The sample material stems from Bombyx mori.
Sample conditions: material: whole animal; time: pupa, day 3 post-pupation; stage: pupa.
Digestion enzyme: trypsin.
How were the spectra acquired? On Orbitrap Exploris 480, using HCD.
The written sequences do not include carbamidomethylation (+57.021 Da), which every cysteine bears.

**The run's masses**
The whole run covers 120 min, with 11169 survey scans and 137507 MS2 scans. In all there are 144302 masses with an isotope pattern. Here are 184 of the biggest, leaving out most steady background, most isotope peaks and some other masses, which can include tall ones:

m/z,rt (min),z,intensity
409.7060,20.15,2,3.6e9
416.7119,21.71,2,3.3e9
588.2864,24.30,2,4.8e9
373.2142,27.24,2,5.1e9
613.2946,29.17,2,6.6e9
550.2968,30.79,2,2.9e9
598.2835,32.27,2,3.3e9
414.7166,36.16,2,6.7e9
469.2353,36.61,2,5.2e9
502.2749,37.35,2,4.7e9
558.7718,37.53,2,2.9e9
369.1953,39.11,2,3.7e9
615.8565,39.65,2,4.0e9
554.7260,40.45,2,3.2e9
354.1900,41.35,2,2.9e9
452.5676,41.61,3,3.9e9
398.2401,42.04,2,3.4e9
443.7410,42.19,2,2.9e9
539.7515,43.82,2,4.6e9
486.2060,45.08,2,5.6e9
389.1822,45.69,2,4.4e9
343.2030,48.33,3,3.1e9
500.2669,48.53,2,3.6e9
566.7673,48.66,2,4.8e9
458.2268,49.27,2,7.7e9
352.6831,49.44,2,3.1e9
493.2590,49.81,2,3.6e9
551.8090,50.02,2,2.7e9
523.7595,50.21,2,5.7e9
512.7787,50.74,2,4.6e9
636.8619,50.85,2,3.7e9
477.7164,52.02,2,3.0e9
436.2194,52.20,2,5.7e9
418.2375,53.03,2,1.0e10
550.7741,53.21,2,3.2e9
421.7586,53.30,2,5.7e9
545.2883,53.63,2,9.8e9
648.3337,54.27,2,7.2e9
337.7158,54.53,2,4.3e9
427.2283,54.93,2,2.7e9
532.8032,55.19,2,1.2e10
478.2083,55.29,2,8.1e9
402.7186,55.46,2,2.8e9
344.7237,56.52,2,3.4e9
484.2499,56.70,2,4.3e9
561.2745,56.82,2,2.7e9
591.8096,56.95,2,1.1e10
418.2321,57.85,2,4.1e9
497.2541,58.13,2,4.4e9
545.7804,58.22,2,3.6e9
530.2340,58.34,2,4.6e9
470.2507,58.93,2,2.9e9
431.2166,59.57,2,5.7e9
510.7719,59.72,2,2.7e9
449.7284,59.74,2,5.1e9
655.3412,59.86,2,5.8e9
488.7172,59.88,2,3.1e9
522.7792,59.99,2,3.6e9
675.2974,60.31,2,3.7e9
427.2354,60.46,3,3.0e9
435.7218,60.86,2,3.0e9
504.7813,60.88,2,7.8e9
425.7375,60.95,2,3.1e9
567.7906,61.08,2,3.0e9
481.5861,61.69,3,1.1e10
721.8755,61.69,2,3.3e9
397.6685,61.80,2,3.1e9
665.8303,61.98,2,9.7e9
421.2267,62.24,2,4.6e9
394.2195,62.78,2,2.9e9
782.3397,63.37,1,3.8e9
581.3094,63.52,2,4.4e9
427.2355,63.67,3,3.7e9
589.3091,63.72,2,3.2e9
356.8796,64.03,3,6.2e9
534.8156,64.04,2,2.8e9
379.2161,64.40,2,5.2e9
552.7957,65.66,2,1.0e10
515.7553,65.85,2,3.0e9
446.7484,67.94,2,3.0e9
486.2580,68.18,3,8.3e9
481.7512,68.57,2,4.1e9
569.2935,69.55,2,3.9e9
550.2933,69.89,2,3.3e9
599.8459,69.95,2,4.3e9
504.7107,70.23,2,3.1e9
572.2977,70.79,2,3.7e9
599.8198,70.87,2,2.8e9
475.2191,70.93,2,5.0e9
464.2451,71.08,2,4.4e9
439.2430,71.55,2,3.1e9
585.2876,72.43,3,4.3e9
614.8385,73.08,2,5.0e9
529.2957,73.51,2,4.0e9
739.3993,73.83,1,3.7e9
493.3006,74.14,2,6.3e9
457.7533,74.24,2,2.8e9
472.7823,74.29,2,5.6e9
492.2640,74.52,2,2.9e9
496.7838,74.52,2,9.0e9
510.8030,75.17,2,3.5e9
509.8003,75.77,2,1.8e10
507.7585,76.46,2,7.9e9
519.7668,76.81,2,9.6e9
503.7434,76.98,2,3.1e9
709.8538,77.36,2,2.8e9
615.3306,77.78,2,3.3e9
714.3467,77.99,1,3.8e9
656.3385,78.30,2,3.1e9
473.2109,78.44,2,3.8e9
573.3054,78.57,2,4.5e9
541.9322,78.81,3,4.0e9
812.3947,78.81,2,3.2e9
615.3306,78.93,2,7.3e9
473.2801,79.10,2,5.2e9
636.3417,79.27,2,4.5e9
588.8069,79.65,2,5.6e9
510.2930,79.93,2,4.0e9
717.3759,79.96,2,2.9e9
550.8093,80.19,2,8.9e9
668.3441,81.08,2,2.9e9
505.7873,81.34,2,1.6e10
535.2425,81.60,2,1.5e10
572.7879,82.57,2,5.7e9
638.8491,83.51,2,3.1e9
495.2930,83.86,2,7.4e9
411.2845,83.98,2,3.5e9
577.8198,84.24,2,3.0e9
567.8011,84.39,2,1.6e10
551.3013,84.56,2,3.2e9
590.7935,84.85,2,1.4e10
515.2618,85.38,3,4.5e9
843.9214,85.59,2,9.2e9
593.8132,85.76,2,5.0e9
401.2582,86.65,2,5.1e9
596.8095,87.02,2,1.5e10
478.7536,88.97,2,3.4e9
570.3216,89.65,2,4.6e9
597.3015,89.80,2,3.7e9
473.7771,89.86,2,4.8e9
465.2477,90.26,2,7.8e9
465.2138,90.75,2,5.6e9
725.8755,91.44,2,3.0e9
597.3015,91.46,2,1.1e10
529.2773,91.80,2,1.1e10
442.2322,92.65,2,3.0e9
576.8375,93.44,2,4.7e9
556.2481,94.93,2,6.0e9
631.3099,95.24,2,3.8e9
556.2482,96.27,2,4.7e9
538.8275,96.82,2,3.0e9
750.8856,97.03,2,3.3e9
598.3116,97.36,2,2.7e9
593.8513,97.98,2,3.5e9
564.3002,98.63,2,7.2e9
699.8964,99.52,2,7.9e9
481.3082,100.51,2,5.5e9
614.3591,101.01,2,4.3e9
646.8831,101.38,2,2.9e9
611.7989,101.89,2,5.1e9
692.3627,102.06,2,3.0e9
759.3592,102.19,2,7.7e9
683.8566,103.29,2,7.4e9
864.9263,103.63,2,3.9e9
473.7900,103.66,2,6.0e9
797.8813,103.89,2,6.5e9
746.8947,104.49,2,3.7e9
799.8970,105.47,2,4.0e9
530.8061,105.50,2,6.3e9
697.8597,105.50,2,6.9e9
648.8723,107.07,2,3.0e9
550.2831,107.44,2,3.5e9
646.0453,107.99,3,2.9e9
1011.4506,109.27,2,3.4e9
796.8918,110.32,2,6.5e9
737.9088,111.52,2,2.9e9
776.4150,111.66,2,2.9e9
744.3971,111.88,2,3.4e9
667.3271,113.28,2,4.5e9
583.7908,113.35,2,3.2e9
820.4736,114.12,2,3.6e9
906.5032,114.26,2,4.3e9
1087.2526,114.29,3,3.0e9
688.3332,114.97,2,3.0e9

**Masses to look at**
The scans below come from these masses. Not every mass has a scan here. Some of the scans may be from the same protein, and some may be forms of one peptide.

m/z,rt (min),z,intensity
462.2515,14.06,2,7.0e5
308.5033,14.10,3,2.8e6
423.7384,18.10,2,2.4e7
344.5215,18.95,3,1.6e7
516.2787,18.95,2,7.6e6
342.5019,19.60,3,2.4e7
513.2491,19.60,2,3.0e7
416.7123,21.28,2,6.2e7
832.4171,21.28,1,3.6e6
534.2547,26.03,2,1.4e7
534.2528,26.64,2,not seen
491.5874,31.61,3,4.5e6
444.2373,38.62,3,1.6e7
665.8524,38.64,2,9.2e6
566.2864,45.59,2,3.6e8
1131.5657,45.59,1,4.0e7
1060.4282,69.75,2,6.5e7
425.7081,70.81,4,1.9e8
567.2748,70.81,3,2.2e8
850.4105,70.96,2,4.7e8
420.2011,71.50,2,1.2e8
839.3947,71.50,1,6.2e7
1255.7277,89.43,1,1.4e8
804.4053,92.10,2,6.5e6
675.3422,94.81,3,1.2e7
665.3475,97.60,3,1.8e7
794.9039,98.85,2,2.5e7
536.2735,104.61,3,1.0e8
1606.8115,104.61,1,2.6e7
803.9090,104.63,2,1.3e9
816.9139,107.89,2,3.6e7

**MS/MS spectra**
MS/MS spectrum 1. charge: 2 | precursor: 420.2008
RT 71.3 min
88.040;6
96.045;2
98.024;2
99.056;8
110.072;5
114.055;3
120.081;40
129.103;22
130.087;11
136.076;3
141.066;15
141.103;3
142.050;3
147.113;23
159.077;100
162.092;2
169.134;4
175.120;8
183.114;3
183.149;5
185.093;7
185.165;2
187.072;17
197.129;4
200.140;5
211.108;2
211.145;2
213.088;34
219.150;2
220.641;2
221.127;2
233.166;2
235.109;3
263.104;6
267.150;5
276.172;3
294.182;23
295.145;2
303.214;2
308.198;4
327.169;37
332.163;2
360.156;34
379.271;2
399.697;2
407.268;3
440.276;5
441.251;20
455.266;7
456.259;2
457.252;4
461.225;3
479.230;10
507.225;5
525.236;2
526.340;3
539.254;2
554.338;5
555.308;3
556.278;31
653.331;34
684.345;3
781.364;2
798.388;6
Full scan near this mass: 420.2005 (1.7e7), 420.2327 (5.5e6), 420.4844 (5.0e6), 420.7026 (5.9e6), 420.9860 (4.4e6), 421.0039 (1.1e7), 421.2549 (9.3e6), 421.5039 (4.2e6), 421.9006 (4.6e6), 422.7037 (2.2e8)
Top hit: DAPDFFK
P(correct): 85%
Assignments: {"88.040": "a(1)+", "120.081": "imm F", "129.103": "y(1)-H2O+", "130.087": "y(1)-NH3+", "147.113": "y(1)+", "159.077": "a(2)+", "185.093": "PD-CO internal", "187.072": "b(2)+", "213.088": "PD internal", "235.109": "DF-CO internal", "263.104": "DF internal", "267.150": "FF-CO internal", "276.172": "y(2)-H2O+", "294.182": "y(2)+", "295.145": "FF internal", "327.169": "y(5)++", "360.156": "PDF internal", "441.251": "y(3)+", "507.225": "PDFF internal", "539.254": "y(4)-NH3+", "556.278": "y(4)+", "653.331": "y(5)+"}
Probable second peptide in the scan: VPPIFVNLNEDHKR [z=4] - y(1)+ 175.120, b(2)+ 197.129, y(2)+ 303.214, b(4)+ 407.268, y(3)+ 440.276, b(5)+ 554.338, y(5)+ 684.345, y(6)+ 798.388

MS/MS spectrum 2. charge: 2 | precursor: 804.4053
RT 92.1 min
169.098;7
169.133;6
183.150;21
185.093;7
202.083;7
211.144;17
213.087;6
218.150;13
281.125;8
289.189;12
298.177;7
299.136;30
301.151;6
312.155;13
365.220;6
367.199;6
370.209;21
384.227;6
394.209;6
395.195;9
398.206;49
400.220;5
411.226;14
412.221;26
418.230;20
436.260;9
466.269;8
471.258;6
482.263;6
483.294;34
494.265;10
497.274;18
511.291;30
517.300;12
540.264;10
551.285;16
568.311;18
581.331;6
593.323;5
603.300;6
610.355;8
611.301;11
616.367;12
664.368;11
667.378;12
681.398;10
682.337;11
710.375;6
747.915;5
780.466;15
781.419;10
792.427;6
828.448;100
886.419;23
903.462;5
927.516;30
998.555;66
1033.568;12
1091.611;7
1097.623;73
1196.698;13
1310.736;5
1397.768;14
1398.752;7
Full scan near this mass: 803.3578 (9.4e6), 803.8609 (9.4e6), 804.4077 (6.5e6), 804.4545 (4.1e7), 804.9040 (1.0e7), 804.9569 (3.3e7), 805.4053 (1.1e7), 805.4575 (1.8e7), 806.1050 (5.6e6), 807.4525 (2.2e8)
Top hit: DGSESVLQQLN[+0.9840]AFAK
P(correct): 90%
Assignments: {"218.150": "y(2)+", "365.220": "y(3)+", "436.260": "y(4)+", "551.285": "y(5)+", "664.368": "y(6)+", "792.427": "y(7)+", "903.462": "y(8)-NH3+", "1033.568": "y(9)+"}

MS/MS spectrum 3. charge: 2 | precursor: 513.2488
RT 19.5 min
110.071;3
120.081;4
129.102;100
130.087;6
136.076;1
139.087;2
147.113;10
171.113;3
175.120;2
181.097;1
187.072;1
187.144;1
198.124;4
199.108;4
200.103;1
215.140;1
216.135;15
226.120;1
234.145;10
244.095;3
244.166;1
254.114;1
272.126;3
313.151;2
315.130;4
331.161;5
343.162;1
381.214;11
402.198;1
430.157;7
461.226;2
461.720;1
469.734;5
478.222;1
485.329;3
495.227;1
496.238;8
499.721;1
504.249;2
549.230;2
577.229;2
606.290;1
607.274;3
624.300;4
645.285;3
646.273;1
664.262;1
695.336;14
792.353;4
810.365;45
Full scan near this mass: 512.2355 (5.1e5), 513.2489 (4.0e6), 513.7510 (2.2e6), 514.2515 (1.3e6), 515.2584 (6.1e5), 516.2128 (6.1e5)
Top hit: SKDAQDFSK
P(correct): 99%
Assignments: {"120.081": "imm F", "129.102": "y(1)-H2O+", "130.087": "y(1)-NH3+", "147.113": "y(1)+", "187.072": "DA internal", "198.124": "b(2)-H2O+", "199.108": "b(2)-NH3+", "200.103": "AQ internal", "216.135": "b(2)+", "234.145": "y(2)+", "244.095": "QD internal", "313.151": "b(3)-H2O+", "315.130": "DAQ internal", "331.161": "b(3)+", "381.214": "y(3)+", "402.198": "b(4)+", "430.157": "DAQD internal", "469.734": "y(8)++", "496.238": "y(4)+", "504.249": "p-H2O++", "606.290": "y(5)-H2O+", "607.274": "y(5)-NH3+", "624.300": "y(5)+", "645.285": "b(6)+", "695.336": "y(6)+", "792.353": "b(7)+", "810.365": "y(7)+"}

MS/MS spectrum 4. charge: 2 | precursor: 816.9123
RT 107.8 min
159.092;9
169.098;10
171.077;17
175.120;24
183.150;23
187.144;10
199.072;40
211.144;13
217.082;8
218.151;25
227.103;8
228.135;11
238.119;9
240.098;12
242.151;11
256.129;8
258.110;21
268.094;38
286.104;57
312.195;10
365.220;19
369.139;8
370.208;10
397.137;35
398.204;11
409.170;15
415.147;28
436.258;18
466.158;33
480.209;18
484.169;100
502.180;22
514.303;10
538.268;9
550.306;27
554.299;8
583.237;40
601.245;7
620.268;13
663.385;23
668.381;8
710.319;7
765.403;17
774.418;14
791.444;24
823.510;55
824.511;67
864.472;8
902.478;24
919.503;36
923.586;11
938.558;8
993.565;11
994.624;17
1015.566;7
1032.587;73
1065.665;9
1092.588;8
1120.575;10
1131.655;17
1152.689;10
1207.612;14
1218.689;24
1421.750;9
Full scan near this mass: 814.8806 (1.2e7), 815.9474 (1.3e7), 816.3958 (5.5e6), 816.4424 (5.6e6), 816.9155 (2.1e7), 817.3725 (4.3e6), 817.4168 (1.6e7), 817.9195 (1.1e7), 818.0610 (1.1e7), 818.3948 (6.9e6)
Compared with scan 2, this peptide measures about 25.01 Da heavier. Shared peaks include scan 2's y(2)+, y(3)+ and y(4)+.
Top hit: [+26.0157]-DGSESVLQQLNAFAK
P(correct): 90%
Assignments: {"171.077": "a(2)+", "199.072": "b(2)+", "217.082": "SE internal", "218.151": "y(2)+", "228.135": "LN internal", "242.151": "LQ internal", "258.110": "a(3)+", "268.094": "b(3)-H2O+", "286.104": "b(3)+", "365.220": "y(3)+", "370.208": "LQQ internal", "397.137": "b(4)-H2O+", "415.147": "b(4)+", "436.258": "y(4)+", "484.169": "b(5)-H2O+", "502.180": "b(5)+", "550.306": "y(5)+", "583.237": "b(6)-H2O+", "601.245": "b(6)+", "663.385": "y(6)+", "774.418": "y(7)-NH3+", "791.444": "y(7)+", "902.478": "y(8)-NH3+", "919.503": "y(8)+", "1015.566": "y(9)-NH3+", "1032.587": "y(9)+", "1131.655": "y(10)+", "1218.689": "y(11)+"}

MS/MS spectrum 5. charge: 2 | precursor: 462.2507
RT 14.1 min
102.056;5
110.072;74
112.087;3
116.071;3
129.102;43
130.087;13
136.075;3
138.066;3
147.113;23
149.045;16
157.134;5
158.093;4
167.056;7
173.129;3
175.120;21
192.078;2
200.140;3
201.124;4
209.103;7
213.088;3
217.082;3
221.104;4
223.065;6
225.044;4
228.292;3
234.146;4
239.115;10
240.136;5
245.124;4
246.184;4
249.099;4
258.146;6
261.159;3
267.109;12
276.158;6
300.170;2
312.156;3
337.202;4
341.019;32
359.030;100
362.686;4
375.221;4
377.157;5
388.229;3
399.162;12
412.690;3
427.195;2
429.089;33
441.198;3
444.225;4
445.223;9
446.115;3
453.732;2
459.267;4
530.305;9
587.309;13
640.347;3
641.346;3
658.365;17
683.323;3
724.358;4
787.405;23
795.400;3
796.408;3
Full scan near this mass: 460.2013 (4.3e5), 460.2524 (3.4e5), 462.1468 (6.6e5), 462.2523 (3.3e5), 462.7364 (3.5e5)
Top hit: KAHPDVEK
P(correct): 99%
Assignments: {"102.056": "imm E", "110.072": "imm H", "129.102": "y(1)-H2O+", "130.087": "y(1)-NH3+", "147.113": "y(1)+", "200.140": "b(2)+", "258.146": "y(2)-H2O+", "276.158": "y(2)+", "312.156": "PDV internal", "337.202": "b(3)+", "362.686": "y(6)++", "375.221": "y(3)+", "441.198": "PDVE internal", "453.732": "p-NH3++", "587.309": "y(5)+", "724.358": "y(6)+", "795.400": "y(7)+"}

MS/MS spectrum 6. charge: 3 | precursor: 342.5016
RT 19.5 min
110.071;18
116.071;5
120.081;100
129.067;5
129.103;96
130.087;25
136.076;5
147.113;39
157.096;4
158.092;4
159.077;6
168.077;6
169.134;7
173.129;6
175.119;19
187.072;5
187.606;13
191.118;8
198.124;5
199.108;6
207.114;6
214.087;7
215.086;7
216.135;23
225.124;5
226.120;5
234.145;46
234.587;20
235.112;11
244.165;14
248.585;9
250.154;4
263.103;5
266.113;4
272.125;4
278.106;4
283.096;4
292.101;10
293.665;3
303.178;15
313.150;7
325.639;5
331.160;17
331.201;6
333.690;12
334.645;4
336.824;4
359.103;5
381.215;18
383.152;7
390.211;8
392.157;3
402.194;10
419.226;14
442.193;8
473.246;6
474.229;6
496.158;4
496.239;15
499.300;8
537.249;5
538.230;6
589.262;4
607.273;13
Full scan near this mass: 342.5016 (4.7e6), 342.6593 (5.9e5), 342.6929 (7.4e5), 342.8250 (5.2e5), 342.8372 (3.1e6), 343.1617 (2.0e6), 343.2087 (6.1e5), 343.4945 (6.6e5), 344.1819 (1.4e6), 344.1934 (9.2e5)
The same neutral mass as scan 3, at another charge and at about the same time. Recurring here: that scan's b(2)+, b(3)+, b(4)+, y(1)+, y(2)+, y(3)+ and y(4)+.
Top hit: SKDAQDFSK
P(correct): 99%
Assignments: {"120.081": "imm F", "129.103": "y(1)-H2O+", "130.087": "y(1)-NH3+", "147.113": "y(1)+", "159.077": "DA-CO internal", "187.072": "DA internal", "198.124": "b(2)-H2O+", "199.108": "b(2)-NH3+", "216.135": "b(2)+", "234.145": "y(2)+", "263.103": "DF internal", "313.150": "b(3)-H2O+", "331.160": "b(3)+", "336.824": "p-NH3+++", "381.215": "y(3)+", "402.194": "b(4)+", "496.239": "y(4)+", "607.273": "y(5)-NH3+"}

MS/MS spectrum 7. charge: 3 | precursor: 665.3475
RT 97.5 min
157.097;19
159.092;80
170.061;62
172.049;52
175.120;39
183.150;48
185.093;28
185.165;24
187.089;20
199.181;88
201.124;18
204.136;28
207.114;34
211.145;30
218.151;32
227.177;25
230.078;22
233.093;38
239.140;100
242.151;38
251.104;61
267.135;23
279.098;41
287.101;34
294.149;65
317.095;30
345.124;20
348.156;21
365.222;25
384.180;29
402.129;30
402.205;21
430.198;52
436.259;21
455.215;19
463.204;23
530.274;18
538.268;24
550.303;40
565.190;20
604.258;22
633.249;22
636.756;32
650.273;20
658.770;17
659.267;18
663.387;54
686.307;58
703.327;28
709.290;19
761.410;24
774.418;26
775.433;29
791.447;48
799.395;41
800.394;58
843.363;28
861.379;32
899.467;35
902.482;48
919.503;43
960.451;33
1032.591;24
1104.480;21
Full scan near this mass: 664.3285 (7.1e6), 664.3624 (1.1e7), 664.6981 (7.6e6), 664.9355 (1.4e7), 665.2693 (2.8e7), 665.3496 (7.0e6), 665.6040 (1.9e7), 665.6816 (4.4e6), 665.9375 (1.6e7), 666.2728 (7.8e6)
Top hit: AWKDGSESVLQQLNAFAK isolated at M+2
P(correct): 98%
Assignments: {"159.092": "imm W", "201.124": "y(2)-NH3+", "218.151": "y(2)+", "365.222": "y(3)+", "436.259": "y(4)+", "550.303": "y(5)+", "663.387": "y(6)+", "774.418": "y(7)-NH3+", "791.447": "y(7)+", "843.363": "b(8)-H2O+", "861.379": "b(8)+", "902.482": "y(8)-NH3+", "919.503": "y(8)+", "960.451": "b(9)+", "1032.591": "y(9)+"}

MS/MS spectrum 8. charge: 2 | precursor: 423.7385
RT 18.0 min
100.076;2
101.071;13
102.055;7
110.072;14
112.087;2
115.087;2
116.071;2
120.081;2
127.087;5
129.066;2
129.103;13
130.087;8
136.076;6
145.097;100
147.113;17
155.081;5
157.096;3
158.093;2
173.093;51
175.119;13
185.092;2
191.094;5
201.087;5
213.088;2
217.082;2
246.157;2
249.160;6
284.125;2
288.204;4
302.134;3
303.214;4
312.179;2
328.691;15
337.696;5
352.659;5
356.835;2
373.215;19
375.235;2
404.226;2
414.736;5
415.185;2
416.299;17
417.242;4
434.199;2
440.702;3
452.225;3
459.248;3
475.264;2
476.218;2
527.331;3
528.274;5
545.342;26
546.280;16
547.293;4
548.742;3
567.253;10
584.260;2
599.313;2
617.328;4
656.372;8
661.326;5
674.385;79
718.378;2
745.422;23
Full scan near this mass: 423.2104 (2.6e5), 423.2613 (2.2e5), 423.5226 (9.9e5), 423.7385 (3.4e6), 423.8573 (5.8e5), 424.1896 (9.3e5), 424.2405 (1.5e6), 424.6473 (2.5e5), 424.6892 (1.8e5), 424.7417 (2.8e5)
Top hit: TAEELRK
P(correct): 99%
Assignments: {"102.055": "imm E", "112.087": "imm R-NH3", "129.103": "y(1)-H2O+", "130.087": "y(1)-NH3+", "145.097": "a(2)+", "147.113": "y(1)+", "155.081": "b(2)-H2O+", "173.093": "b(2)+", "201.087": "AE internal", "284.125": "b(3)-H2O+", "302.134": "b(3)+", "303.214": "y(2)+", "328.691": "y(5)-H2O++", "337.696": "y(5)++", "373.215": "y(6)++", "414.736": "p-H2O++", "416.299": "y(3)+", "527.331": "y(4)-H2O+", "545.342": "y(4)+", "656.372": "y(5)-H2O+", "674.385": "y(5)+", "745.422": "y(6)+"}

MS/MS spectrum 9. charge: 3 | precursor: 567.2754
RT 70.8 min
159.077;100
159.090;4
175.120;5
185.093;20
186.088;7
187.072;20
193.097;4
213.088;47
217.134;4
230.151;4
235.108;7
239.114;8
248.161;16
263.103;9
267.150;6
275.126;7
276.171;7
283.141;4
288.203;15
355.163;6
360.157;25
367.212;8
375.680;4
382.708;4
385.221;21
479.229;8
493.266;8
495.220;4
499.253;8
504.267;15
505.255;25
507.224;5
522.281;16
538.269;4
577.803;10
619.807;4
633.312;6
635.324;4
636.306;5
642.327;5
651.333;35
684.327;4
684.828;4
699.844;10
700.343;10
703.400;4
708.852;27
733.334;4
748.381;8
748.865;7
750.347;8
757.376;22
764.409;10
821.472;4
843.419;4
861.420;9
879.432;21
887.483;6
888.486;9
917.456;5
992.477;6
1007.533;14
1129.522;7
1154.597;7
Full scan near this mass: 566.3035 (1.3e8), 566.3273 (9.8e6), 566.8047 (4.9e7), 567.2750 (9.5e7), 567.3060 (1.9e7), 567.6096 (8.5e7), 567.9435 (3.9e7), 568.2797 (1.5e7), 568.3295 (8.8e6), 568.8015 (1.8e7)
Relative to scan 1, this peptide measures about 860.42 Da heavier. Shared peaks include that scan's b(2)+. Shifted by that mass, divided by the ion's charge: scan 1's y(1)+ to 1007.533 (y(8)+ here), y(2)+ to 1154.597 (y(9)+ here), y(5)++ to 757.376 (y(12)++ here).
Top hit: DAPDFFKDIEHHTK
P(correct): 99%
Assignments: {"159.077": "a(2)+", "185.093": "PD-CO internal", "187.072": "b(2)+", "213.088": "PD internal", "230.151": "y(2)-H2O+", "235.108": "DF-CO internal", "239.114": "HT internal", "248.161": "y(2)+", "263.103": "DF internal", "275.126": "HH internal", "276.171": "FK internal", "360.157": "PDF internal", "367.212": "y(3)-H2O+", "382.708": "y(6)++", "385.221": "y(3)+", "495.220": "DIEH internal", "504.267": "y(8)++", "505.255": "y(4)-NH3+", "507.224": "PDFF internal", "522.281": "y(4)+", "538.269": "DFFK internal", "577.803": "y(9)++", "633.312": "y(5)-H2O+", "635.324": "PDFFK internal", "642.327": "y(10)-H2O++", "699.844": "y(11)-H2O++", "700.343": "y(11)-NH3++", "708.852": "y(11)++", "748.381": "y(12)-H2O++", "748.865": "y(12)-NH3++", "750.347": "PDFFKD internal", "757.376": "y(12)++", "764.409": "y(6)+", "861.420": "y(7)-H2O+", "879.432": "y(7)+", "1007.533": "y(8)+", "1154.597": "y(9)+"}

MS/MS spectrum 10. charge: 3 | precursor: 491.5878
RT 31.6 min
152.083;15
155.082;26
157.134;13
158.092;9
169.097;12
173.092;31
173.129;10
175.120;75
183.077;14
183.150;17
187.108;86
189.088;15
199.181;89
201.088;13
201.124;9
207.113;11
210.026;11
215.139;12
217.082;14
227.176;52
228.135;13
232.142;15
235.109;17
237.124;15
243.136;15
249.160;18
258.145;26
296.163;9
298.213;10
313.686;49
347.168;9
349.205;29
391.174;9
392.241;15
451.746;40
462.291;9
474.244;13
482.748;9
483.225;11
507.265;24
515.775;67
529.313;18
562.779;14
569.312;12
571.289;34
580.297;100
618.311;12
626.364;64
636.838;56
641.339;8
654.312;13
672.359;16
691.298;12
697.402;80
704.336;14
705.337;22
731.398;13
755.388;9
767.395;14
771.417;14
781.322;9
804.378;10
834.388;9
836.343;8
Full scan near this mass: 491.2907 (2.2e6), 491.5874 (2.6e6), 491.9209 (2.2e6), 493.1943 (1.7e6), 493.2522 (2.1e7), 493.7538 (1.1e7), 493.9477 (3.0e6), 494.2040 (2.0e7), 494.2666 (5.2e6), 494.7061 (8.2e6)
Top hit: EALEQSRQNIER
P(correct): 99%
Assignments: {"158.092": "y(1)-NH3+", "173.092": "a(2)+", "175.120": "y(1)+", "183.077": "b(2)-H2O+", "201.088": "b(2)+", "296.163": "b(3)-H2O+", "451.746": "y(7)++", "507.265": "y(8)-NH3++", "515.775": "y(8)++", "571.289": "y(9)-H2O++", "580.297": "y(9)++", "636.838": "y(10)++", "641.339": "y(5)-H2O+", "672.359": "y(11)++"}

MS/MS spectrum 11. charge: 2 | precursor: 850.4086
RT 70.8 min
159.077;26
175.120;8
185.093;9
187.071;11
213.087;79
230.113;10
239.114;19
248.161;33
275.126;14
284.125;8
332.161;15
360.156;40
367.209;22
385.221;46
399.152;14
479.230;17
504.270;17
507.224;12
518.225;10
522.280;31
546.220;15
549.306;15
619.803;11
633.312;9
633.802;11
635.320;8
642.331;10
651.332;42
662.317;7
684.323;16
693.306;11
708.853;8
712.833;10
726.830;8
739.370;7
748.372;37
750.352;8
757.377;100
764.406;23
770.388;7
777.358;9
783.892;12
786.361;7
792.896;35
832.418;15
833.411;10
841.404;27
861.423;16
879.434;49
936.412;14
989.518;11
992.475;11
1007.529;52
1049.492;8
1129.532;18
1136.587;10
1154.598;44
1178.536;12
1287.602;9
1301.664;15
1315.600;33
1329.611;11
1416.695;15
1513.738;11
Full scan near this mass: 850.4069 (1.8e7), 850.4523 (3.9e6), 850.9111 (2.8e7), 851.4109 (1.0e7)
The same neutral mass as scan 9, in a different charge state and at about the same time. Recurring here: that scan's y(4)+, y(6)+, y(7)+, y(8)+, y(8)++, y(9)+, y(11)++ and y(12)++.
Top hit: DAPDFFKDIEHHTK
P(correct): 99%
Assignments: {"159.077": "a(2)+", "185.093": "PD-CO internal", "187.071": "b(2)+", "213.087": "PD internal", "239.114": "HT internal", "248.161": "y(2)+", "275.126": "HH internal", "284.125": "b(3)+", "360.156": "PDF internal", "367.209": "y(3)-H2O+", "385.221": "y(3)+", "399.152": "b(4)+", "504.270": "y(8)++", "507.224": "PDFF internal", "518.225": "a(5)+", "522.280": "y(4)+", "546.220": "b(5)+", "633.312": "y(5)-H2O+", "635.320": "PDFFK internal", "642.331": "y(10)-H2O++", "708.853": "y(11)++", "726.830": "b(12)++", "748.372": "y(12)-H2O++", "750.352": "PDFFKD internal", "757.377": "y(12)++", "764.406": "y(6)+", "777.358": "b(13)++", "783.892": "y(13)-H2O++", "792.896": "y(13)++", "841.404": "p-H2O++", "861.423": "y(7)-H2O+", "879.434": "y(7)+", "936.412": "b(8)+", "989.518": "y(8)-H2O+", "1007.529": "y(8)+", "1049.492": "b(9)+", "1136.587": "y(9)-H2O+", "1154.598": "y(9)+", "1178.536": "b(10)+", "1287.602": "a(11)+", "1301.664": "y(10)+", "1315.600": "b(11)+", "1416.695": "y(11)+", "1513.738": "y(12)+"}

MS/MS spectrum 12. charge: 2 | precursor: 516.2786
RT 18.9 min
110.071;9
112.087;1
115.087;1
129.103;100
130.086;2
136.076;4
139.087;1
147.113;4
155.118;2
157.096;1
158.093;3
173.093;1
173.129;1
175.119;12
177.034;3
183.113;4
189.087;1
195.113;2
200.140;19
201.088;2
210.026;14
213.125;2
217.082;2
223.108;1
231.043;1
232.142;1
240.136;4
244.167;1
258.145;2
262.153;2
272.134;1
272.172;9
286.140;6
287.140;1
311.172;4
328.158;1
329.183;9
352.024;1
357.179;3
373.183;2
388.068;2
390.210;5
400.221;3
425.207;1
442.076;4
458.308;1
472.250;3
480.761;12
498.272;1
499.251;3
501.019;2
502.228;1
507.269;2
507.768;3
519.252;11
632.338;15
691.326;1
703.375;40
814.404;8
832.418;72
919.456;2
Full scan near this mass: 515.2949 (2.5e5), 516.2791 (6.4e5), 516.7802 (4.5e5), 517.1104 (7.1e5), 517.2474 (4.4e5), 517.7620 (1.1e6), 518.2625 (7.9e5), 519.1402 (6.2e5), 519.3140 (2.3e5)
Top hit: AKEALEQSR
P(correct): 99%
Assignments: {"112.087": "imm R-NH3", "158.093": "y(1)-NH3+", "173.093": "EA-CO internal", "175.119": "y(1)+", "183.113": "b(2)-NH3+", "200.140": "b(2)+", "201.088": "EA internal", "240.136": "KE-H2O internal", "258.145": "KE internal", "262.153": "y(2)+", "311.172": "b(3)-H2O+", "329.183": "b(3)+", "373.183": "y(3)-NH3+", "390.210": "y(3)+", "400.221": "b(4)+", "472.250": "y(8)-NH3++", "480.761": "y(8)++", "502.228": "y(4)-NH3+", "507.269": "p-H2O++", "507.768": "p-NH3++", "519.252": "y(4)+", "632.338": "y(5)+", "703.375": "y(6)+", "814.404": "y(7)-H2O+", "832.418": "y(7)+"}

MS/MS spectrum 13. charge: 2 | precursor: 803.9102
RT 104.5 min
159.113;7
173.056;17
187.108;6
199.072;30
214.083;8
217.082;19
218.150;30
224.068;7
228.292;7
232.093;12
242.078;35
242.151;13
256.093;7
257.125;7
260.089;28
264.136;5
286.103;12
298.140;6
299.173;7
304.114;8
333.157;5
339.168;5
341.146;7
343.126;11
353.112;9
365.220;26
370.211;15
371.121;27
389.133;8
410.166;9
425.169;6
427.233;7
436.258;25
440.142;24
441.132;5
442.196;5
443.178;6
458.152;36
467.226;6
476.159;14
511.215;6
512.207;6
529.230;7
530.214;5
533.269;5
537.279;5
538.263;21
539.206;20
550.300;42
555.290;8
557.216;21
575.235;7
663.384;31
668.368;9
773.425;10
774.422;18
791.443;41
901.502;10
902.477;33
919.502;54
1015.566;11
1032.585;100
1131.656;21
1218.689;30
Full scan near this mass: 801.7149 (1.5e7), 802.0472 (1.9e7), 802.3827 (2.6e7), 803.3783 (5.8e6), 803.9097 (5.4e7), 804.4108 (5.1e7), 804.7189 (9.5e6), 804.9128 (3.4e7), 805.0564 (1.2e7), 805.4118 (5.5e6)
Compared with scan 2, this peptide measures about 0.99 Da lighter. Shared peaks include scan 2's y(2)+, y(3)+ and y(4)+. Moved by the same mass: that scan's y(5)+ to 550.300, y(6)+ to 663.384, y(7)+ to 791.443, y(9)+ to 1032.585.
Top hit: DGSESVLQQLNAFAK
P(correct): 99%
Assignments: {"159.113": "SV-CO internal", "173.056": "b(2)+", "187.108": "SV internal", "199.072": "SE-H2O internal", "217.082": "SE internal", "218.150": "y(2)+", "232.093": "a(3)+", "242.078": "b(3)-H2O+", "242.151": "LQ internal", "257.125": "QQ internal", "260.089": "b(3)+", "286.103": "SES-H2O internal", "299.173": "LNA internal", "304.114": "SES internal", "333.157": "NAF internal", "365.220": "y(3)+", "370.211": "LQQ internal", "371.121": "b(4)-H2O+", "389.133": "b(4)+", "427.233": "QLNA internal", "436.258": "y(4)+", "458.152": "b(5)-H2O+", "476.159": "b(5)+", "533.269": "y(5)-NH3+", "550.300": "y(5)+", "557.216": "b(6)-H2O+", "575.235": "b(6)+", "663.384": "y(6)+", "774.422": "y(7)-NH3+", "791.443": "y(7)+", "902.477": "y(8)-NH3+", "919.502": "y(8)+", "1015.566": "y(9)-NH3+", "1032.585": "y(9)+", "1131.656": "y(10)+", "1218.689": "y(11)+"}

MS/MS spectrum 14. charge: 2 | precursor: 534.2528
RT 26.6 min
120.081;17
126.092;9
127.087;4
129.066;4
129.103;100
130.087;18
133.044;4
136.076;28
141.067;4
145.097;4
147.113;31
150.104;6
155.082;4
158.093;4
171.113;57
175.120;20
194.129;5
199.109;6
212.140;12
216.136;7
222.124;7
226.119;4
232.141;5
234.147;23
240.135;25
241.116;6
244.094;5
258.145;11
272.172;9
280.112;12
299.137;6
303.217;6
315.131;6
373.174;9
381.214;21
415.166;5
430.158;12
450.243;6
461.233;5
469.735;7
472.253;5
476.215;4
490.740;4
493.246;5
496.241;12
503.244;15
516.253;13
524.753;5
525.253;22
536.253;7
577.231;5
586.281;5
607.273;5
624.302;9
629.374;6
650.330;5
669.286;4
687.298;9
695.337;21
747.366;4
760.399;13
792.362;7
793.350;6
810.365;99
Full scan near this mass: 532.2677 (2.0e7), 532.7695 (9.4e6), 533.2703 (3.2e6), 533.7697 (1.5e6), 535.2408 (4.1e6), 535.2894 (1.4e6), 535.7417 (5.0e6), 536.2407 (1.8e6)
Compared with scan 3, the neutral mass is about 42.01 Da heavier. Shared peaks include that scan's y(1)+, y(2)+, y(3)+, y(4)+, y(5)+, y(6)+, y(7)+ and y(8)++. Moved by the same mass: that scan's b(2)+ to 258.145, b(3)+ to 373.174, b(6)+ to 687.298.
Top hit: [+42.0106]-SKDAQDFSK
P(correct): 90%
Assignments: {"120.081": "imm F", "129.103": "y(1)-H2O+", "130.087": "y(1)-NH3+", "147.113": "y(1)+", "216.136": "y(2)-H2O+", "234.147": "y(2)+", "240.135": "b(2)-H2O+", "241.116": "b(2)-NH3+", "244.094": "QD internal", "258.145": "b(2)+", "315.131": "DAQ internal", "373.174": "b(3)+", "381.214": "y(3)+", "430.158": "DAQD internal", "469.735": "y(8)++", "496.241": "y(4)+", "525.253": "p-H2O++", "607.273": "y(5)-NH3+", "624.302": "y(5)+", "669.286": "b(6)-H2O+", "687.298": "b(6)+", "695.337": "y(6)+", "792.362": "y(7)-H2O+", "810.365": "y(7)+"}

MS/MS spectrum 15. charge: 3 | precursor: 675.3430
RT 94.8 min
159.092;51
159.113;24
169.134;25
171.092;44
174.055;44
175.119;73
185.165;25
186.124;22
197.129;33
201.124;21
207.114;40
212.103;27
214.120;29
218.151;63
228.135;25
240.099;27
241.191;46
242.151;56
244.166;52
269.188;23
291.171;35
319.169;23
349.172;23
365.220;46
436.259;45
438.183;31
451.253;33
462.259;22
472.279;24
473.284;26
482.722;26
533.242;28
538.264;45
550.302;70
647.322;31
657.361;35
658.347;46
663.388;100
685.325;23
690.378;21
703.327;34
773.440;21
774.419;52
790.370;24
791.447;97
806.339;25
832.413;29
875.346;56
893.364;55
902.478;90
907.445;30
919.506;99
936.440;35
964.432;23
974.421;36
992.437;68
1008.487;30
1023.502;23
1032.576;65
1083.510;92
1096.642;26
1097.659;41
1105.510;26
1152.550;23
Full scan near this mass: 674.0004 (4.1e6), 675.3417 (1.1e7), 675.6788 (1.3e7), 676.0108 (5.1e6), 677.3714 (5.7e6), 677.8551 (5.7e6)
Compared with scan 13, this peptide measures about 417.20 Da heavier. The peaks in common include that scan's y(2)+, y(3)+, y(4)+, y(5)+, y(6)+, y(7)+ and y(8)+. Shifted by that mass: that scan's b(4)+ to 806.339 (b(7)+ here), b(5)+ to 893.364 (b(8)+ here), b(6)+ to 992.437 (b(9)+ here).
Top hit: AW[+31.9898]KDGSESVLQQLNAFAK
P(correct): 85%
Assignments: {"159.092": "imm W", "201.124": "y(2)-NH3+", "218.151": "y(2)+", "228.135": "LN internal", "242.151": "LQ internal", "365.220": "y(3)+", "436.259": "y(4)+", "438.183": "b(8)-H2O++", "533.242": "b(4)+", "550.302": "y(5)+", "663.388": "y(6)+", "774.419": "y(7)-NH3+", "791.447": "y(7)+", "806.339": "b(7)+", "893.364": "b(8)+", "902.478": "y(8)-NH3+", "919.506": "y(8)+", "974.421": "b(9)-H2O+", "992.437": "b(9)+", "1105.510": "b(10)+"}

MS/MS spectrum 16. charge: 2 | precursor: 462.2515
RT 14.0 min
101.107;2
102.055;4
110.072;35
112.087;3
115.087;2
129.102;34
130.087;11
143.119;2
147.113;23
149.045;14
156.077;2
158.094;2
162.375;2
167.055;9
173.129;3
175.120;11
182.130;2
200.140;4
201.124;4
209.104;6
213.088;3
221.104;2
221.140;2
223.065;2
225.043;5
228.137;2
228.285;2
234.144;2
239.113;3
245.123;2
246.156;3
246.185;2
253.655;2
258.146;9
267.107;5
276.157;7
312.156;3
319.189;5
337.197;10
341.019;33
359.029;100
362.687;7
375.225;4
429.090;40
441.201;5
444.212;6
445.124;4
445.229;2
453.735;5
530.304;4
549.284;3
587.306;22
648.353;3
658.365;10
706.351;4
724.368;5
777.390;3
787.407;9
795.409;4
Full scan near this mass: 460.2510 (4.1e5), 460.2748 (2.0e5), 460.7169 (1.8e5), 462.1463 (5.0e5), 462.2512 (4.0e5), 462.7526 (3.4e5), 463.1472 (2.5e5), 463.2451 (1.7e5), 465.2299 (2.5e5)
Same precursor as scan 5 and at about the same time. Shared peaks include scan 5's b(3)+, y(1)+, y(2)+, y(3)+, y(5)+, y(6)+, y(6)++ and y(7)+.
Top hit: KAHPDVEK
P(correct): 99%
Assignments: {"101.107": "a(1)+", "102.055": "imm E", "110.072": "imm H", "129.102": "y(1)-H2O+", "130.087": "y(1)-NH3+", "147.113": "y(1)+", "182.130": "b(2)-H2O+", "200.140": "b(2)+", "258.146": "y(2)-H2O+", "276.157": "y(2)+", "312.156": "PDV internal", "319.189": "b(3)-H2O+", "337.197": "b(3)+", "362.687": "y(6)++", "375.225": "y(3)+", "441.201": "PDVE internal", "453.735": "p-NH3++", "549.284": "b(5)+", "587.306": "y(5)+", "648.353": "b(6)+", "706.351": "y(6)-H2O+", "724.368": "y(6)+", "777.390": "b(7)+", "795.409": "y(7)+"}

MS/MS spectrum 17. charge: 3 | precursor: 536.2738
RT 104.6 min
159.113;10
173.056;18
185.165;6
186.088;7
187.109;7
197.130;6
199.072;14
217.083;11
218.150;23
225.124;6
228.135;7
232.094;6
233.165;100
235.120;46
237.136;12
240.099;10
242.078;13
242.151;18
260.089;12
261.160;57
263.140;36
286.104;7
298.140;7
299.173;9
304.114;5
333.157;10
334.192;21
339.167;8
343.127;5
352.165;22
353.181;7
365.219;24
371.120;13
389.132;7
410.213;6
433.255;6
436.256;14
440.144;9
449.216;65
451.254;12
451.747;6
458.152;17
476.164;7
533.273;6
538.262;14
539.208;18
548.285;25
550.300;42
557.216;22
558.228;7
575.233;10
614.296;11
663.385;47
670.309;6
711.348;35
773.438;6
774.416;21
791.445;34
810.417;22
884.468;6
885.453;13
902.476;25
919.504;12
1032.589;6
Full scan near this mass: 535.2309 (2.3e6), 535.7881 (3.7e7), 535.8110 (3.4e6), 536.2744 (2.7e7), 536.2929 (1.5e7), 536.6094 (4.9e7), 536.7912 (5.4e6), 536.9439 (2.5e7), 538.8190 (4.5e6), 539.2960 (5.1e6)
Same neutral mass as scan 13, in a different charge state and at about the same time. Shared peaks include scan 13's y(2)+, y(3)+, y(4)+, y(5)+, y(6)+, y(7)+, y(8)+ and y(9)+.
Top hit: DGSESVLQQLNAFAK
P(correct): 99%
Assignments: {"173.056": "b(2)+", "218.150": "y(2)+", "232.094": "a(3)+", "242.078": "b(3)-H2O+", "260.089": "b(3)+", "286.104": "SES-H2O internal", "299.173": "LNA internal", "304.114": "SES internal", "333.157": "NAF internal", "365.219": "y(3)+", "371.120": "b(4)-H2O+", "389.132": "b(4)+", "436.256": "y(4)+", "451.747": "y(8)-NH3++", "458.152": "b(5)-H2O+", "476.164": "b(5)+", "533.273": "y(5)-NH3+", "550.300": "y(5)+", "575.233": "b(6)+", "663.385": "y(6)+", "670.309": "b(7)-H2O+", "774.416": "y(7)-NH3+", "791.445": "y(7)+", "902.476": "y(8)-NH3+", "919.504": "y(8)+", "1032.589": "y(9)+"}

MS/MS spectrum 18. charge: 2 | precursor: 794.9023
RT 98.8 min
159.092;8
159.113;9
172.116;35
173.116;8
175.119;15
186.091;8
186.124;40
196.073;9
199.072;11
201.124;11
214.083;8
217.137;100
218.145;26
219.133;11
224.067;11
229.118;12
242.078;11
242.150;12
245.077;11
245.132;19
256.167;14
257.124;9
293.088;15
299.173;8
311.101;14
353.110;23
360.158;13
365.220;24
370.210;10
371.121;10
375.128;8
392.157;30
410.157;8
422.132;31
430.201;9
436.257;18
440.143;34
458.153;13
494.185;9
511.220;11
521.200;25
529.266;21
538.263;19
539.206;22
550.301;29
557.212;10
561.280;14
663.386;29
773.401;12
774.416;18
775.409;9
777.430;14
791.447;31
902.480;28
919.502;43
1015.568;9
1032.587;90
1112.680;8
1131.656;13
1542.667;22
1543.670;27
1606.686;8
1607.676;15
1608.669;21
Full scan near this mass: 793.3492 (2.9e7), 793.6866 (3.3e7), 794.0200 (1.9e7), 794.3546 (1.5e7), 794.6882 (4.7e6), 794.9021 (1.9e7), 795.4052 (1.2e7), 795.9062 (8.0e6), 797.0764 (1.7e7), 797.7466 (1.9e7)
Against scan 17, the neutral mass is about 18.01 Da lighter. The peaks in common include that scan's y(3)+, y(4)+, y(5)+, y(6)+, y(7)+, y(8)+ and y(9)+. Moved by the same mass: scan 17's b(3)+ to 242.078, b(4)+ to 371.121, b(5)+ to 458.153.
Top hit: D[-18.0106]GSESVLQQLNAFAK
P(correct): 60%
Runners-up: DGS[-18.0106]ESVLQQLNAFAK (confidence 30%)
Assignments for the leading candidate: {"201.124": "y(2)-NH3+", "214.083": "a(3)+", "224.067": "b(3)-H2O+", "242.078": "b(3)+", "299.173": "LNA internal", "353.110": "b(4)-H2O+", "365.220": "y(3)+", "370.210": "LQQ internal", "371.121": "b(4)+", "436.257": "y(4)+", "440.143": "b(5)-H2O+", "458.153": "b(5)+", "539.206": "b(6)-H2O+", "550.301": "y(5)+", "663.386": "y(6)+", "774.416": "y(7)-NH3+", "791.447": "y(7)+", "902.480": "y(8)-NH3+", "919.502": "y(8)+", "1015.568": "y(9)-NH3+", "1032.587": "y(9)+", "1131.656": "y(10)+"}

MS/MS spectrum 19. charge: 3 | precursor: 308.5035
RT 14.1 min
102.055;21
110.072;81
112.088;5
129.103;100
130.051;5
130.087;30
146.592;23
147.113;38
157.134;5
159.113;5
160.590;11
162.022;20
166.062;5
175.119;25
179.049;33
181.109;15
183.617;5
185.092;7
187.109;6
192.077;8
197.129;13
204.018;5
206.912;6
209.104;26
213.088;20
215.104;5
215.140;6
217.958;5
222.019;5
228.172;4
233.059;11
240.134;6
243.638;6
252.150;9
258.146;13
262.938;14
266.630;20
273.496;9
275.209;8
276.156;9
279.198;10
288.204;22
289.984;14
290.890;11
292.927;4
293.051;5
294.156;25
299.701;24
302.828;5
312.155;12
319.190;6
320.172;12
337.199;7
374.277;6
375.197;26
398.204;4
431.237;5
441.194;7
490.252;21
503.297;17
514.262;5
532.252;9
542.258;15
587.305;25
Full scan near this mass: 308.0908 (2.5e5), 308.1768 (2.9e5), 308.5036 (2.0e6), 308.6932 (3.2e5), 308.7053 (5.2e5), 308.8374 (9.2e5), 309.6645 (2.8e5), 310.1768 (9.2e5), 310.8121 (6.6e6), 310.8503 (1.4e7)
The same neutral mass as scan 16, in a different charge state and at about the same time. The peaks in common include that scan's b(3)+, y(1)+, y(2)+ and y(5)+.
Top hit: KAHPDVEK
P(correct): 99%
Assignments: {"102.055": "imm E", "110.072": "imm H", "129.103": "y(1)-H2O+", "130.087": "y(1)-NH3+", "147.113": "y(1)+", "160.590": "b(3)-NH3++", "258.146": "y(2)-H2O+", "266.630": "b(5)-NH3++", "276.156": "y(2)+", "294.156": "y(5)++", "302.828": "p-NH3+++", "312.155": "PDV internal", "319.190": "b(3)-H2O+", "320.172": "b(3)-NH3+", "337.199": "b(3)+", "398.204": "y(7)++", "490.252": "y(4)+", "532.252": "b(5)-NH3+", "587.305": "y(5)+"}

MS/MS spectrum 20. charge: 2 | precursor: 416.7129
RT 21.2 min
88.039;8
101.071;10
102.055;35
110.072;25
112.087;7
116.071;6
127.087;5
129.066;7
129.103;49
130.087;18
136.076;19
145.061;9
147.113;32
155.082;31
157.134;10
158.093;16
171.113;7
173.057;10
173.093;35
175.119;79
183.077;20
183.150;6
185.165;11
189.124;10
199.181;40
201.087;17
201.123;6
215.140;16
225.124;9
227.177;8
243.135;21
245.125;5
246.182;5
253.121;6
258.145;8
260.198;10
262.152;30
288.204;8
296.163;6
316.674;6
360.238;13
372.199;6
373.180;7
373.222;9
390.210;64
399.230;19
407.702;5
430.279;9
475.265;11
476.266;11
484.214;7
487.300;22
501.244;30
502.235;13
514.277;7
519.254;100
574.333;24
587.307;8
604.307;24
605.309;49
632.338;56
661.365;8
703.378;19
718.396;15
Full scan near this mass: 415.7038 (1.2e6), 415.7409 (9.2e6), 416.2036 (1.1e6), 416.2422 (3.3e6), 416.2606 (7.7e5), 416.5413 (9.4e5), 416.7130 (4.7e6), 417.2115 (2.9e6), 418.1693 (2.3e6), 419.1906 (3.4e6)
Relative to scan 12, the neutral mass is about 199.13 Da lighter. The peaks in common include scan 12's y(1)+, y(2)+, y(3)+, y(4)+, y(5)+ and y(6)+. Moved by the same mass: scan 12's b(4)+ to 201.087 (b(2)+ here).
Top hit: EALEQSR
P(correct): 98%
Assignments: {"101.071": "imm Q", "102.055": "a(1)+", "112.087": "imm R-NH3", "158.093": "y(1)-NH3+", "173.093": "a(2)+", "175.119": "y(1)+", "183.077": "b(2)-H2O+", "201.087": "b(2)+", "215.140": "LE-CO internal", "225.124": "LE-H2O internal", "243.135": "LE internal", "245.125": "y(2)-NH3+", "262.152": "y(2)+", "296.163": "b(3)-H2O+", "316.674": "y(5)++", "372.199": "y(3)-H2O+", "373.180": "y(3)-NH3+", "390.210": "y(3)+", "501.244": "y(4)-H2O+", "519.254": "y(4)+", "632.338": "y(5)+", "703.378": "y(6)+"}

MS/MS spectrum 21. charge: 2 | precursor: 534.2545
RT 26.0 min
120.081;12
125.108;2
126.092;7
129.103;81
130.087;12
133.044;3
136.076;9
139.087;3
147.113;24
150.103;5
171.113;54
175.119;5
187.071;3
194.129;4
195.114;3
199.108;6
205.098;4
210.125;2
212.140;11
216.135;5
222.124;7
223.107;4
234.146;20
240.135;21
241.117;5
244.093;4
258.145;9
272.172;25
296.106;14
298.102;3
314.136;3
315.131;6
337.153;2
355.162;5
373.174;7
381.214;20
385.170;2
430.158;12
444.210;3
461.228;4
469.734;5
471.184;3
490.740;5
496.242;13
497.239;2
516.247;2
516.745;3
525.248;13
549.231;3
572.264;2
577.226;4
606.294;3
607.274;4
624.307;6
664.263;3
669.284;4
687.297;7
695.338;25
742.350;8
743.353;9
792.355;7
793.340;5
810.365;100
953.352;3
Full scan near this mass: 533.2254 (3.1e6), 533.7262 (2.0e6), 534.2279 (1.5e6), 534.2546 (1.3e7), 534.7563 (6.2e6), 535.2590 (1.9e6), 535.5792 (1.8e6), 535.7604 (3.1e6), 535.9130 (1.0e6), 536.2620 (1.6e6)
The same precursor as scan 14. The peaks in common include scan 14's y(1)+, y(2)+, y(3)+, y(4)+, y(5)+, y(6)+, y(7)+ and y(8)++.
Top hit: [+42.0106]-SKDAQDFSK
P(correct): 90%
Assignments: {"120.081": "imm F", "129.103": "y(1)-H2O+", "130.087": "y(1)-NH3+", "147.113": "y(1)+", "187.071": "DA internal", "216.135": "y(2)-H2O+", "234.146": "y(2)+", "240.135": "b(2)-H2O+", "241.117": "b(2)-NH3+", "244.093": "QD internal", "258.145": "b(2)+", "315.131": "DAQ internal", "355.162": "b(3)-H2O+", "373.174": "b(3)+", "381.214": "y(3)+", "430.158": "DAQD internal", "444.210": "b(4)+", "469.734": "y(8)++", "496.242": "y(4)+", "525.248": "p-H2O++", "572.264": "b(5)+", "606.294": "y(5)-H2O+", "607.274": "y(5)-NH3+", "624.307": "y(5)+", "669.284": "b(6)-H2O+", "687.297": "b(6)+", "695.338": "y(6)+", "792.355": "y(7)-H2O+", "793.340": "y(7)-NH3+", "810.365": "y(7)+"}

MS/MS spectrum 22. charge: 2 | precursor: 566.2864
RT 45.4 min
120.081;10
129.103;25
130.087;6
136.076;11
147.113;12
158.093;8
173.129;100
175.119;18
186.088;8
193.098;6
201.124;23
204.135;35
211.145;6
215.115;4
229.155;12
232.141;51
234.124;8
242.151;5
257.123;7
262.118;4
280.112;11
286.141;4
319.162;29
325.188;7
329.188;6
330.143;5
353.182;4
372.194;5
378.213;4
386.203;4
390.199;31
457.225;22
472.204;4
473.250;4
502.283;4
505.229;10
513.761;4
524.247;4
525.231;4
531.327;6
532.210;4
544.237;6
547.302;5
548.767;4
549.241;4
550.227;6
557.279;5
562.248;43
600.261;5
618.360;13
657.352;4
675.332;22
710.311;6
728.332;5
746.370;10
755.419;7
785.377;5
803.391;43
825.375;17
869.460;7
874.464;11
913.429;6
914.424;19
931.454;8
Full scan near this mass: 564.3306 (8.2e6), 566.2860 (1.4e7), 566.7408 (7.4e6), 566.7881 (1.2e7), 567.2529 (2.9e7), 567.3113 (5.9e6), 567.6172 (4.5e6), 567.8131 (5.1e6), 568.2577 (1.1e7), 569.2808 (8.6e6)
Top hit: SLQGALGDAN[+0.9840]GK
P(correct): 99%
Assignments: {"129.103": "y(1)-H2O+", "130.087": "y(1)-NH3+", "147.113": "y(1)+", "158.093": "QG-CO internal", "173.129": "a(2)+", "186.088": "QG internal", "201.124": "b(2)+", "204.135": "y(2)+", "242.151": "LQ internal", "257.123": "QGA internal", "286.141": "LGD internal", "319.162": "y(3)+", "386.203": "b(4)+", "390.199": "y(4)+", "457.225": "y(10)-H2O++", "505.229": "y(5)+", "513.761": "y(11)-H2O++", "544.237": "y(6)-H2O+", "557.279": "p-H2O++", "562.248": "y(6)+", "675.332": "y(7)+", "746.370": "y(8)+", "785.377": "y(9)-H2O+", "803.391": "y(9)+", "914.424": "y(10)-NH3+", "931.454": "y(10)+"}

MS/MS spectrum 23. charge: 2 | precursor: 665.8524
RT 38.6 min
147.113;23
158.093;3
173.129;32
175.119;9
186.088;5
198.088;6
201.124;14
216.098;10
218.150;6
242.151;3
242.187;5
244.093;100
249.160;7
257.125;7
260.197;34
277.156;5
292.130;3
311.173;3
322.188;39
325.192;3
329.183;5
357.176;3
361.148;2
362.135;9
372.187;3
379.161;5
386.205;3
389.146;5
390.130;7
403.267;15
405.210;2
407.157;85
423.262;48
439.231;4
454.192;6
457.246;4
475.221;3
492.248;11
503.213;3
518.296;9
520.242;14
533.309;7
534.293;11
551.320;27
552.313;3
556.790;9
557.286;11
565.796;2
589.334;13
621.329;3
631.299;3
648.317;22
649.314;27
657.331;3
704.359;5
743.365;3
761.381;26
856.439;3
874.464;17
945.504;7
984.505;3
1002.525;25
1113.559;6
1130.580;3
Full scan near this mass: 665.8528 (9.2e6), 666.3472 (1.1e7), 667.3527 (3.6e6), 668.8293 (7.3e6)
Compared with scan 22, this peptide measures about 199.13 Da heavier. The peaks in common include scan 22's b(2)+, b(4)+ and y(1)+. Shifted by that mass: that scan's y(2)+ to 403.267 (y(4)+ here), y(3)+ to 518.296 (y(5)+ here), y(4)+ to 589.334 (y(6)+ here), y(5)+ to 704.359 (y(7)+ here), y(6)+ to 761.381 (y(8)+ here).
Top hit: SLQGALGDAN[+0.9840]GKAK
P(correct): 99%
Assignments: {"147.113": "y(1)+", "173.129": "a(2)+", "201.124": "b(2)+", "218.150": "y(2)+", "242.151": "GAL internal", "244.093": "GDA internal", "257.125": "QGA internal", "311.173": "b(3)-H2O+", "329.183": "b(3)+", "357.176": "ALGD internal", "372.187": "y(8)-H2O++", "386.205": "b(4)+", "403.267": "y(4)+", "439.231": "b(5)-H2O+", "457.246": "b(5)+", "518.296": "y(5)+", "552.313": "b(6)-H2O+", "556.790": "y(12)-H2O++", "557.286": "b(12)++", "565.796": "y(12)++", "589.334": "y(6)+", "704.359": "y(7)+", "743.365": "y(8)-H2O+", "761.381": "y(8)+", "874.464": "y(9)+", "945.504": "y(10)+", "1002.525": "y(11)+", "1113.559": "b(12)+", "1130.580": "y(12)+"}

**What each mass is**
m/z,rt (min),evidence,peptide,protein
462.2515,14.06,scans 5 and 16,KAHPDVEK,Apolipophorin-III (A0A8R2R2W4)
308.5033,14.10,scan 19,KAHPDVEK,Apolipophorin-III (A0A8R2R2W4)
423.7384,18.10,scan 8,TAEELRK,Apolipophorin-III (A0A8R2R2W4)
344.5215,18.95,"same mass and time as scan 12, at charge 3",AKEALEQSR,Apolipophorin-III (A0A8R2R2W4)
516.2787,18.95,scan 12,AKEALEQSR,Apolipophorin-III (A0A8R2R2W4)
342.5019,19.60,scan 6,SKDAQDFSK,Apolipophorin-III (A0A8R2R2W4)
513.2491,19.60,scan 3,SKDAQDFSK,Apolipophorin-III (A0A8R2R2W4)
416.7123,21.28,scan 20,EALEQSR,Apolipophorin-III (A0A8R2R2W4)
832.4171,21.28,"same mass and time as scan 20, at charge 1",EALEQSR,Apolipophorin-III (A0A8R2R2W4)
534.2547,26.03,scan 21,[+42.0106]-SKDAQDFSK,Apolipophorin-III (A0A8R2R2W4)
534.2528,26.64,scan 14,[+42.0106]-SKDAQDFSK,Apolipophorin-III (A0A8R2R2W4)
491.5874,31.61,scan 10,EALEQSRQNIER,Apolipophorin-III (A0A8R2R2W4)
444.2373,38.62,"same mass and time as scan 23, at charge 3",SLQGALGDAN[+0.9840]GKAK,Apolipophorin-III (A0A8R2R2W4)
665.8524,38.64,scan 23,SLQGALGDAN[+0.9840]GKAK,Apolipophorin-III (A0A8R2R2W4)
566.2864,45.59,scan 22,SLQGALGDAN[+0.9840]GK,Apolipophorin-III (A0A8R2R2W4)
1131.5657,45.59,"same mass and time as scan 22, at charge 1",SLQGALGDAN[+0.9840]GK,Apolipophorin-III (A0A8R2R2W4)
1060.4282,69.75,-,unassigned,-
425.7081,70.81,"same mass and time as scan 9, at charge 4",DAPDFFKDIEHHTK,Apolipophorin-III (A0A8R2R2W4)
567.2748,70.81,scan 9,DAPDFFKDIEHHTK,Apolipophorin-III (A0A8R2R2W4)
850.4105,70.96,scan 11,DAPDFFKDIEHHTK,Apolipophorin-III (A0A8R2R2W4)
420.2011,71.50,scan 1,DAPDFFK,Apolipophorin-III (A0A8R2R2W4)
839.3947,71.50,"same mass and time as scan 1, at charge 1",DAPDFFK,Apolipophorin-III (A0A8R2R2W4)
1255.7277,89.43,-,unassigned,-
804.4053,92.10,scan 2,DGSESVLQQLN[+0.9840]AFAK,Apolipophorin-III (A0A8R2R2W4)
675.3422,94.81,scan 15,AW[+31.9898]KDGSESVLQQLNAFAK,Apolipophorin-III (A0A8R2R2W4)
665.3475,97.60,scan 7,AWKDGSESVLQQLNAFAK isolated at M+2,Apolipophorin-III (A0A8R2R2W4)
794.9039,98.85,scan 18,D[-18.0106]GSESVLQQLNAFAK (site uncertain),Apolipophorin-III (A0A8R2R2W4)
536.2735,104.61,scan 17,DGSESVLQQLNAFAK,Apolipophorin-III (A0A8R2R2W4)
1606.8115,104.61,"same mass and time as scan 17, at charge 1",DGSESVLQQLNAFAK,Apolipophorin-III (A0A8R2R2W4)
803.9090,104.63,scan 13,DGSESVLQQLNAFAK,Apolipophorin-III (A0A8R2R2W4)
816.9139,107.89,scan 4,[+26.0157]-DGSESVLQQLNAFAK,Apolipophorin-III (A0A8R2R2W4)

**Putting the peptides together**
- Scans 1, 2, 3, 4, 5, 6, 7, 8, 9, 10, 11, 12, 13, 14, 15, 16, 17, 18, 19, 20, 21, 22 and 23: 12 peptides of Apolipophorin-III (692632, A0A8R2R2W4). These scans cover residues 110-123 and 139-205 of its 273 residues.